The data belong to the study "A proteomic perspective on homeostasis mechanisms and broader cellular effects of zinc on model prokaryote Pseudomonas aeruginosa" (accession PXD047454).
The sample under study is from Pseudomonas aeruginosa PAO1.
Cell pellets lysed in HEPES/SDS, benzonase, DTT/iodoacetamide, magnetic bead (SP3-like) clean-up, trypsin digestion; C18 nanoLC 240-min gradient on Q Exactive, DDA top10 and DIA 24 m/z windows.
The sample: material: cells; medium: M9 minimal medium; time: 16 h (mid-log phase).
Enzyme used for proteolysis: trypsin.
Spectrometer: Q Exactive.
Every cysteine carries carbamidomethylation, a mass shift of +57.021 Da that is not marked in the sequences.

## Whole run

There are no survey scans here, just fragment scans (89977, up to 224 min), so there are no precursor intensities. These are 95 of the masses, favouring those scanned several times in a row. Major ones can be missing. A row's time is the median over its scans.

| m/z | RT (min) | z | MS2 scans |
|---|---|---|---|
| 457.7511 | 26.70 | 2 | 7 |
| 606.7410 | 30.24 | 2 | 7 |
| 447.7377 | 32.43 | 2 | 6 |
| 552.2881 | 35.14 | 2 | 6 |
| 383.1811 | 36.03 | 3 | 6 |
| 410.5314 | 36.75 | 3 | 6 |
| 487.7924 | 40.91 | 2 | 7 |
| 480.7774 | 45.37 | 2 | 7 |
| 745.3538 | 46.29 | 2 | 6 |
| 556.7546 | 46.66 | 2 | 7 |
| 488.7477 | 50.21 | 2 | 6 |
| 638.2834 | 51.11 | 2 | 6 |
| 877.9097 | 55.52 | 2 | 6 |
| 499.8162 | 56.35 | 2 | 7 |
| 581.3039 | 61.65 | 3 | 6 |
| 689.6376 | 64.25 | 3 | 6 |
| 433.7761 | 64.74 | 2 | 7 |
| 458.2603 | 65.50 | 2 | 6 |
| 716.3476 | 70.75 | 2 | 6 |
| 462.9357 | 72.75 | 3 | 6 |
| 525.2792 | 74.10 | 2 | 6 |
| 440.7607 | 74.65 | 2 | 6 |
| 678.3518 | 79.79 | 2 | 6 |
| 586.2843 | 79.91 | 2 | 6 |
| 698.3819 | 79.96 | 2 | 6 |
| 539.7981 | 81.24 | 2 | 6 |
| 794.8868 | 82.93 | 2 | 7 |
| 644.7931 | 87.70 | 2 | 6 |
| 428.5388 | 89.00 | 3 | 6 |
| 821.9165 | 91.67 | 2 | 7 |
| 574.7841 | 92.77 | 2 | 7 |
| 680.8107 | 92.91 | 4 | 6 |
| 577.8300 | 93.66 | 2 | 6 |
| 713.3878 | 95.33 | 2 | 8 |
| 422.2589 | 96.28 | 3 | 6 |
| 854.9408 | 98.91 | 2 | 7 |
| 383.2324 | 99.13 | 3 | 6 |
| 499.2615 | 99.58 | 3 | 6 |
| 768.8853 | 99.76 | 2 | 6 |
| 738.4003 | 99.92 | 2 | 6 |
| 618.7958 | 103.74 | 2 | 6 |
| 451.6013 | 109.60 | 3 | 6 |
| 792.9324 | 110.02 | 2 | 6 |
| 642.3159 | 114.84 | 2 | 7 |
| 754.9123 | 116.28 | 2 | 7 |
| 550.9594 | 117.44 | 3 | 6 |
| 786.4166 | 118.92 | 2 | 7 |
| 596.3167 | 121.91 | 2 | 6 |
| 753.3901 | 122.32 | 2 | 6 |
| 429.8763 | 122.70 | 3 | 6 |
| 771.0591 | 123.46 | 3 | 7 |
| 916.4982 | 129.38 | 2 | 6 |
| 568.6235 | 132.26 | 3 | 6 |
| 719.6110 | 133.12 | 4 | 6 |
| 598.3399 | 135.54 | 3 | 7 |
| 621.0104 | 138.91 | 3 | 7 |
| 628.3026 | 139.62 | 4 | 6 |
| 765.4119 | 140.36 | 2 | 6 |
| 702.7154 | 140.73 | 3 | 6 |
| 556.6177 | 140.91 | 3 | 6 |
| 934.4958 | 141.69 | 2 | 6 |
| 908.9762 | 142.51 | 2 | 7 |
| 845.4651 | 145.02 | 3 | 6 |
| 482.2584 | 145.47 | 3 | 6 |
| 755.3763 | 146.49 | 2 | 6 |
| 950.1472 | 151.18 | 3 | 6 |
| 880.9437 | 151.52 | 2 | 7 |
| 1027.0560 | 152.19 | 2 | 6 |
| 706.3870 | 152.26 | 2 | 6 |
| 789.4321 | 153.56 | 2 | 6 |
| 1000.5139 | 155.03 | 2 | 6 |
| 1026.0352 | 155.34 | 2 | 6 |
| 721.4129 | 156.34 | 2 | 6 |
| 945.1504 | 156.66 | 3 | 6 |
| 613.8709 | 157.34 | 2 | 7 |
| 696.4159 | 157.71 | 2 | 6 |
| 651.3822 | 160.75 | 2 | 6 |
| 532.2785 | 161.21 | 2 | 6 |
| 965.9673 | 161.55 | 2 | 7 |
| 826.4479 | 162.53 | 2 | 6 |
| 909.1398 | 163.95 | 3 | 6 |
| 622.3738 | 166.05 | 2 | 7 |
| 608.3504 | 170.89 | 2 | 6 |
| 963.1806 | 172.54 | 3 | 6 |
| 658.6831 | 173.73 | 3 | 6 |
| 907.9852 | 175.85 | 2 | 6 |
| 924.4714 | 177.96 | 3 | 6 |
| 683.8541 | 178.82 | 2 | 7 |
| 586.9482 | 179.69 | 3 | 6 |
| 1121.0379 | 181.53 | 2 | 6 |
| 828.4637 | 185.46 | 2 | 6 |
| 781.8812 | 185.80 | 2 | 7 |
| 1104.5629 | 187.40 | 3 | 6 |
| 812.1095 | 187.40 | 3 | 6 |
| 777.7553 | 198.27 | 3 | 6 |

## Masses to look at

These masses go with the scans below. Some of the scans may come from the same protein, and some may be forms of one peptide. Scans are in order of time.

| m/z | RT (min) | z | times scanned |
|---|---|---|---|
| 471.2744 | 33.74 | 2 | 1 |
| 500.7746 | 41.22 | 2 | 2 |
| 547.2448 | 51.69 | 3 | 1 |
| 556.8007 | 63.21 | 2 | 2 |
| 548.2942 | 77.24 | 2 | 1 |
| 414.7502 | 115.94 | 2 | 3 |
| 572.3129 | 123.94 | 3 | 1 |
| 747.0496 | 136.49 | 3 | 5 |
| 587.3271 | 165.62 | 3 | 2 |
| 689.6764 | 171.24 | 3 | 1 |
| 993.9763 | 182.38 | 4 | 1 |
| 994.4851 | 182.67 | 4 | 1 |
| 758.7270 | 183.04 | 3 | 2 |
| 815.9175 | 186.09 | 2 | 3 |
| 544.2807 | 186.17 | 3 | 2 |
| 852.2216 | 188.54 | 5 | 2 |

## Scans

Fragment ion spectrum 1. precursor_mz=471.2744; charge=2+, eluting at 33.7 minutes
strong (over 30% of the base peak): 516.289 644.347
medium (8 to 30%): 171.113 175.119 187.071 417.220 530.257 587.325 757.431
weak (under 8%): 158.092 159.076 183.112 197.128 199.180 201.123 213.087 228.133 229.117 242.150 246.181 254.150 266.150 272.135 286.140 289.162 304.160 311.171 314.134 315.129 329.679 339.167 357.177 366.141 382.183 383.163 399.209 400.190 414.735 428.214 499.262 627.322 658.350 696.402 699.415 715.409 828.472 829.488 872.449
Matches:
- LGIKPEER, probable
Source protein: Biotin synthase (bioB, Q9I618)
Peaks accounted for:
y1-NH3	158.092
b2	171.113
y1	175.119
y2	304.160
y5++	329.679
y7++	414.735
y4	530.257
y5	658.350
Likely interfering peptide: ADLGAVQNR, 2+, precursor 472.25. Ions: b2 187.071, y2 289.162, b4 357.177, y3 417.220, b5 428.214, y4 516.289, y5 587.325, y6 644.347, y7 757.431

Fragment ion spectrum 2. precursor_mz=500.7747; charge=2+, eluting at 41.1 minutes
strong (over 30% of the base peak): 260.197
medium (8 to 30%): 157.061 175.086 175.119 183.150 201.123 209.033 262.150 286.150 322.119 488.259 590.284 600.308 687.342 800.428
Matches:
- VTLSPAEQR, secure
Source protein: histidine kinase (PA2583, Q9I0Q3)
Peaks accounted for:
y1	175.119
b2	201.123
y2-NH3	286.150
y5	600.308
y6	687.342
y7	800.428

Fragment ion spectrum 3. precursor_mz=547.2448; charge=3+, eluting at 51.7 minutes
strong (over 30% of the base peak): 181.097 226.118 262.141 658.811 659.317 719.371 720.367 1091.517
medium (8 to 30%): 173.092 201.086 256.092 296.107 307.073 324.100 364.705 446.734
Matches:
- YCPQSGHYNTGLDK, uncertain
Source protein: Biotin synthase (bioB, Q9I618), if the peptide is right
Peaks accounted for:
y2	262.141
a2	296.107
b2	324.100
y12++	658.811
y12++ iso1	659.317
y10	1091.517

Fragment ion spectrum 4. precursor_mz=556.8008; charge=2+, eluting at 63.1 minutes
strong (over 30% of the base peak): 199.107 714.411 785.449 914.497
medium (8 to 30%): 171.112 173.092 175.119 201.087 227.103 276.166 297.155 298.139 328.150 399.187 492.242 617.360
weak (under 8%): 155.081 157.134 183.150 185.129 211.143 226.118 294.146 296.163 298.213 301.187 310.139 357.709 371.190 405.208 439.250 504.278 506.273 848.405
Matches:
- TPEAPLVETR, secure
Source protein: DUF4234 domain-containing protein (PA1126, Q9I4K9)
Peaks accounted for:
a2	171.112
int EA-CO	173.092
y1	175.119
int PL-CO	183.150
b2	199.107
int EA	201.087
int PL	211.143
int PE	227.103
y2	276.166
int PEA	298.139
b3-H2O	310.139
b3	328.150
y6++	357.709
a4	371.190
b4	399.187
y3	405.208
y4	504.278
y9++	506.273
y5	617.360
y6	714.411
y7	785.449
y8	914.497

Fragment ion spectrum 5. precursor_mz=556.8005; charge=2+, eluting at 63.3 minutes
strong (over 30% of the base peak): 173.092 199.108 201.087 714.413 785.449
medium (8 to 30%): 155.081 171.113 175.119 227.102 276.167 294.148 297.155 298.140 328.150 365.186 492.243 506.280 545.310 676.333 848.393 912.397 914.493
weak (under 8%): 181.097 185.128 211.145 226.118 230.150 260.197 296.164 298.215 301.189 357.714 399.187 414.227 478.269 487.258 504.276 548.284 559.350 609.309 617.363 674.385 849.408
The same precursor as scan 4 and at about the same time. Shared peaks include scan 4's y2, y4, y5, y6, y6++, y7, y8 and y9++.
Matches:
- TPEAPLVETR, secure
Source protein: DUF4234 domain-containing protein (PA1126, Q9I4K9)
Peaks accounted for:
a2	171.113
y1	175.119
b2-H2O	181.097
b2	199.108
int PL	211.145
int PE	227.102
y2	276.167
int PEA	298.140
b3	328.150
y6++	357.714
b4	399.187
y4-NH3	487.258
y4	504.276
y9++	506.280
precursor-NH3++	548.284
y5	617.363
y6	714.413
y7	785.449
y8	914.493
Likely interfering peptide: AEGDMMLAM(+15.99)K, 2+, precursor 556.74. Ions: b2 201.087, y2 294.148, y3 365.186, y4 478.269, y5 609.309, y8 912.397

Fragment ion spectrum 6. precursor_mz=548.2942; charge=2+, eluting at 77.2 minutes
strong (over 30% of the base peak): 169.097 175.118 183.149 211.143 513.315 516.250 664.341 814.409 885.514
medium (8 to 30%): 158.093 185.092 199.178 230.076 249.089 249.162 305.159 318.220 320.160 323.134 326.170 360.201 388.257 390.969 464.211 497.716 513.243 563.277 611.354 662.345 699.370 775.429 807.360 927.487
Matches:
- APLDADAPLGR, probable
- VGYIVVSSDR picked at isotope +1, outside chance
More than one sequence is compatible with the scan.
Source protein: Probable membrane transporter protein (PA1824, Q9I2S1)
Fragments explained for the leading candidate:
y1-NH3	158.093
b2	169.097
y1	175.118
int PLD	326.170
y5	513.315
y7	699.370
y8	814.409
y9	927.487

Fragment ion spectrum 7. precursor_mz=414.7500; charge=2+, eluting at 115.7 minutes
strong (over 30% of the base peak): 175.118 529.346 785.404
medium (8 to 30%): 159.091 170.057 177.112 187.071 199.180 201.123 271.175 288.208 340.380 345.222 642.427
Matches:
- ADLLAGLR, probable
Source protein: L-threonine dehydratase (ilvA2, Q9I418)
Peaks accounted for:
y1	175.118
b2	187.071
y2-NH3	271.175
y3	345.222
y5	529.346
y6	642.427

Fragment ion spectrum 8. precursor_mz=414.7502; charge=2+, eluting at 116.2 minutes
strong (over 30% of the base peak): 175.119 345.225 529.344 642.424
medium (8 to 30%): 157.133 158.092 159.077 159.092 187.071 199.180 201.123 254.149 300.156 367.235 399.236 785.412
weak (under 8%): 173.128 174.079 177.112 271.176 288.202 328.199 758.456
The same precursor as scan 7. Recurring here: scan 7's b2, y1, y3, y5 and y6.
Matches:
- ADLLAGLR, secure
Source protein: L-threonine dehydratase (ilvA2, Q9I418)
Peaks accounted for:
y1-NH3	158.092
a2	159.077
y1	175.119
b2	187.071
y2-NH3	271.176
y2	288.202
b3	300.156
y3-NH3	328.199
y3	345.225
y4-NH3	399.236
y5	529.344
y6	642.424

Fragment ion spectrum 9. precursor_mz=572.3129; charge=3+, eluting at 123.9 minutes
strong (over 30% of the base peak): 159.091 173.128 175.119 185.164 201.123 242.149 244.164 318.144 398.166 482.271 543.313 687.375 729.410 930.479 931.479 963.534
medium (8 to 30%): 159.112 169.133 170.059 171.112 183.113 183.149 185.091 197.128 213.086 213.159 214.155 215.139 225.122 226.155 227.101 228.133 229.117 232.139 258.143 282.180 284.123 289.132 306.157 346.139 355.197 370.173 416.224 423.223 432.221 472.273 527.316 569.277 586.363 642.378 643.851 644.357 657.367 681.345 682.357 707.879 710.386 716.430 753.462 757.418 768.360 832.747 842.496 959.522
Matches:
- LQLPDGQPLALHAEGR, probable
Source protein: Replicative DNA helicase (ALP65_01167, A0A3M5D918)
Peaks accounted for:
y1	175.119
a2	214.155
b2-NH3	225.122
y2	232.139
b2	242.149
int PLA	282.180
int PDGQ	398.166
y4	432.221
y9++	482.271
y5	569.277
y6	682.357
y9	963.534

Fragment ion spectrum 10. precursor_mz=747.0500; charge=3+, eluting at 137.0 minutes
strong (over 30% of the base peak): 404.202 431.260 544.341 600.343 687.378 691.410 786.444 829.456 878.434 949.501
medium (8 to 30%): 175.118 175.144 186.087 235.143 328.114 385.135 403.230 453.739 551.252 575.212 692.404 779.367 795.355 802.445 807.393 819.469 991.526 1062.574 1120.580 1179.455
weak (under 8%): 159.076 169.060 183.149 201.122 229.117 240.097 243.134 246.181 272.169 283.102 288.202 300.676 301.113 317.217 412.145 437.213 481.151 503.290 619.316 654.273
Matches: no peptide assigned
A peptide near this m/z would explain some peaks: SADSSYLAGPDDIYVSPSQIR, 3+, precursor 747.69. Ions: b2 159.076, y1 175.118, y2 288.202, y4 503.290, y5 600.343, y6 687.378, y7 786.444, b8 795.355

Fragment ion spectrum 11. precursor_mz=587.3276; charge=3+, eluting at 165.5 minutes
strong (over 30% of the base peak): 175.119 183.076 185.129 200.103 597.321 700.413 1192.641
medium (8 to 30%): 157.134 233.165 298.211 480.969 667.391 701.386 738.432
Matches:
- AQLAIAPEEVAEILHR, probable
Source protein: histidine kinase (PA2583, Q9I0Q3)
Peaks accounted for:
int LA-CO	157.134
y1	175.119
b2-NH3	183.076
int LA	185.129
b2	200.103
int LAI	298.211
y5	667.391
y6	738.432
y10	1192.641

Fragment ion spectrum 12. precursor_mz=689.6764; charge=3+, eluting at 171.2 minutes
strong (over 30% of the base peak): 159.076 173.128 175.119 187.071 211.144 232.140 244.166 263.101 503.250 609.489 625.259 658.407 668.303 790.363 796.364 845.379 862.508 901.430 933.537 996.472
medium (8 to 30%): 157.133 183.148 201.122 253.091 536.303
Matches: no peptide assigned

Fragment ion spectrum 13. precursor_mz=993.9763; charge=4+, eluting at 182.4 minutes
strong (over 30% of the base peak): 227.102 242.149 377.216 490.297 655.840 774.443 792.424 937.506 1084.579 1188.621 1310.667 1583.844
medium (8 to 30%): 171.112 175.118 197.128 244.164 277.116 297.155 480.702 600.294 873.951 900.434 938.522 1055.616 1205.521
Matches:
- LTQEQTQALADAGLDYYNHNLDTSPEFYGNIITTR, probable
Source protein: Biotin synthase (bioB, Q9I618)
Peaks accounted for:
int GL	171.112
y1	175.118
b2-H2O	197.128
int PE	227.102
int AGL	242.149
int EF	277.116
y3	377.216
y4	490.297
b5	600.294
y11++	655.840
y7	774.443
b8	900.434
y8	937.506
y11	1310.667

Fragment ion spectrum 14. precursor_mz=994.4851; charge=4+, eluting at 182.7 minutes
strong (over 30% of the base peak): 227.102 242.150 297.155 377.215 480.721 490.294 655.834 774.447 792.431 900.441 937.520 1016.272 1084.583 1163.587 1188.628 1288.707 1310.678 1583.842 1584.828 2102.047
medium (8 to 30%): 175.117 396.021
Matches:
- LTQEQTQALADAGLDYYNHNLDTSPEFYGNIITTR picked at isotope +2, uncertain
Source protein: Biotin synthase (bioB, Q9I618), if the peptide is right
Peaks accounted for:
y1	175.117
int PE	227.102
int AGL	242.150
y3	377.215
y4	490.294
y11++	655.834
y7	774.447
b8	900.441
y8	937.520
b10	1084.583
y11	1310.678

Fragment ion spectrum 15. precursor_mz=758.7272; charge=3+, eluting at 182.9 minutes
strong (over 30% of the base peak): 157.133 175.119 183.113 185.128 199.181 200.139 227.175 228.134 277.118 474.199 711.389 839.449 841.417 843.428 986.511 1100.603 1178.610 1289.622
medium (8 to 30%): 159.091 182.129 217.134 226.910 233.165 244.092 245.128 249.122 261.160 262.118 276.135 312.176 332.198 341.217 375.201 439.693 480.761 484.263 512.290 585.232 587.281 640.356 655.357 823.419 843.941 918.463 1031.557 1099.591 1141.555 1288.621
Matches:
- ALFEQPFNDLLFQAQTVHR, secure
Source protein: Biotin synthase (bioB, Q9I618)
Peaks accounted for:
a2	157.133
y1	175.119
b2	185.128
y2	312.176
b3	332.198
int PFND	474.199
y4	512.290
int PFNDL	587.281
y5	640.356
y11-H2O++	655.357
y6	711.389
y7	839.449
y14++	843.428
y8	986.511
y9	1099.591

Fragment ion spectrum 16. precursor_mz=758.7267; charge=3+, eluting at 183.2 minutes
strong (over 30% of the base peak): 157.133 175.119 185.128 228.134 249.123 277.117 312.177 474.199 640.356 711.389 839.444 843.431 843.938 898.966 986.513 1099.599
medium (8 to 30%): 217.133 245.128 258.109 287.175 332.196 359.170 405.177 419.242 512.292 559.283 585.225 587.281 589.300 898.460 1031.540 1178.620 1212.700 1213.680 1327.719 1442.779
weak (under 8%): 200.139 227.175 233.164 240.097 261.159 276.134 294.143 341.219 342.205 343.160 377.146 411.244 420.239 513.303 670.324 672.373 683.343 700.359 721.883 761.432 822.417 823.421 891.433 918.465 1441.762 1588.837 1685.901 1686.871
The same precursor as scan 15 and at about the same time. The peaks in common include scan 15's y2, y4, y5, y6, y7, y8, y9 and y14++.
Matches:
- ALFEQPFNDLLFQAQTVHR, secure
Source protein: Biotin synthase (bioB, Q9I618)
Peaks accounted for:
a2	157.133
y1	175.119
b2	185.128
int PF-CO	217.133
int LL	227.175
int LF-CO	233.164
int EQ-H2O	240.097
int PF	245.128
int FE-CO	249.123
int EQ	258.109
int LF	261.159
int FQ	276.134
int FE	277.117
y2	312.177
b3	332.196
int DLL	342.205
int NDL	343.160
int PFN	359.170
int FND	377.146
int FEQ	405.177
y3	411.244
int PFND	474.199
y4	512.292
int PFNDL	587.281
b5	589.300
y5	640.356
y6	711.389
y7-NH3	822.417
y7	839.444
y14++	843.431
y14++ iso1	843.938
y15-H2O++	898.460
y15-NH3++	898.966
y8	986.513
y9	1099.599
y10	1212.700
y11	1327.719
y12	1441.762
y13	1588.837
y14	1685.901

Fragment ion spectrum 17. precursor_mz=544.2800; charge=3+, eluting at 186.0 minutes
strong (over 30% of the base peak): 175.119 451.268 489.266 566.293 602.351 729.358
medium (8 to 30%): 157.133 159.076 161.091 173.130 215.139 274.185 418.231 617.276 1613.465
Matches:
- TSIEDAINNALAEAAK, probable
- STVGTITEIYDYLR, outside chance
More than one sequence is compatible with the scan.
Source protein: Dodecin flavoprotein (PA0038, Q9I794)
Fragments explained for the leading candidate:
a2	161.091
y4	418.231
y5	489.266
y6	602.351
b6	617.276

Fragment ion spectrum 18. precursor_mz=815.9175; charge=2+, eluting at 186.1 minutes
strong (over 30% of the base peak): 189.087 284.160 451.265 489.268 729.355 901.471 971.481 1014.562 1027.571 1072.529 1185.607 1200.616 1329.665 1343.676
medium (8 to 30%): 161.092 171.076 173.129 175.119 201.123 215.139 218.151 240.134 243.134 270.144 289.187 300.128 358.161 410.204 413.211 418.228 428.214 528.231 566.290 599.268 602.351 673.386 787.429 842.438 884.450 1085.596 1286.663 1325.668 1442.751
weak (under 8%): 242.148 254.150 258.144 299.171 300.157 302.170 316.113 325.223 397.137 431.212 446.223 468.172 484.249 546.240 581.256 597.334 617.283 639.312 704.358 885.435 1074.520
Same neutral mass as scan 17, at another charge and at about the same time. The peaks in common include scan 17's b6, y4, y5 and y6.
Matches:
- TSIEDAINNALAEAAK, secure
Source protein: Dodecin flavoprotein (PA0038, Q9I794)
Peaks accounted for:
a2	161.092
b2-H2O	171.076
b2	189.087
y2-NH3	201.123
int IE-CO	215.139
y2	218.151
int IE	243.134
b3-H2O	284.160
y3	289.187
int AIN	299.171
int NNA	300.128
int DAI	300.157
b3	302.170
int EDA	316.113
int IED	358.161
int AINN	413.211
y4	418.228
b4	431.212
y5	489.268
b5-H2O	528.231
b5	546.240
b6-H2O	599.268
y6	602.351
b6	617.283
y7	673.386
y8	787.429
y9-NH3	884.450
y9	901.471
y10	1014.562
y11	1085.596
y12	1200.616
y13	1329.665
y14	1442.751
Likely interfering peptide: STVGTITEIYDYLR, 2+, precursor 815.92. Ions: y1 175.119, b5 446.223, y3 451.265, y4 566.290, y5 729.355, y6 842.438, y7 971.481, y8 1072.529, y9 1185.607, y10 1286.663, y11 1343.676

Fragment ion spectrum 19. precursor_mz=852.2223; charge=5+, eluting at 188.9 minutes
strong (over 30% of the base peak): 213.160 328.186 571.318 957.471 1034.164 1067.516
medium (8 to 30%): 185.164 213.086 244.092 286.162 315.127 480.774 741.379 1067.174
Matches: no confident match

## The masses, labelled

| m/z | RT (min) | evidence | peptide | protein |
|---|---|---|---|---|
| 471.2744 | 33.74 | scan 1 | LGIKPEER | bioB |
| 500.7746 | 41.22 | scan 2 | VTLSPAEQR | histidine kinase (Q9I0Q3) |
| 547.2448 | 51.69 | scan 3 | YCPQSGHYNTGLDK (uncertain) | bioB, if the peptide is right |
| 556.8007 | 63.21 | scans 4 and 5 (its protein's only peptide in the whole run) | TPEAPLVETR | DUF4234 domain-containing protein (Q9I4K9) (rests on one peptide) |
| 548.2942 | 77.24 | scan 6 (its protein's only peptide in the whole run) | APLDADAPLGR | Probable membrane transporter protein (Q9I2S1) (rests on one peptide) |
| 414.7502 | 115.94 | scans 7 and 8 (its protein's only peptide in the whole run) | ADLLAGLR | ilvA2 (rests on one peptide) |
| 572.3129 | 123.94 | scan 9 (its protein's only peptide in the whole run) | LQLPDGQPLALHAEGR | Replicative DNA helicase (A0A3M5D918) (rests on one peptide) |
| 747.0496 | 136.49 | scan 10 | no label | - |
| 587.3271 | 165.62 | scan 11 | AQLAIAPEEVAEILHR | histidine kinase (Q9I0Q3) |
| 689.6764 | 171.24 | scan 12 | no label | - |
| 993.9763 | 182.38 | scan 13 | LTQEQTQALADAGLDYYNHNLDTSPEFYGNIITTR | bioB |
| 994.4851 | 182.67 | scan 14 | LTQEQTQALADAGLDYYNHNLDTSPEFYGNIITTR picked at isotope +2 (uncertain) | bioB, if the peptide is right |
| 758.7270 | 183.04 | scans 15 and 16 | ALFEQPFNDLLFQAQTVHR | bioB |
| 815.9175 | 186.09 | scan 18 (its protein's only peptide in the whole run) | TSIEDAINNALAEAAK | Dodecin flavoprotein (Q9I794) (rests on one peptide) |
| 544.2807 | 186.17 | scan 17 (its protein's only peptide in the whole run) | TSIEDAINNALAEAAK | Dodecin flavoprotein (Q9I794) (rests on one peptide) |
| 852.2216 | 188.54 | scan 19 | no label | - |

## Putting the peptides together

- Scans 1, 13, 15 and 16: 3 peptides of Biotin synthase (bioB, Q9I618). These scans cover residues 20-38, 140-174 and 314-321 of its 352 residues. Scans 3 and 14 may belong here too.
- Scans 2 and 11: 2 peptides of histidine kinase (PA2583, Q9I0Q3). These scans cover residues 309-317 and 531-546 of its 992 residues.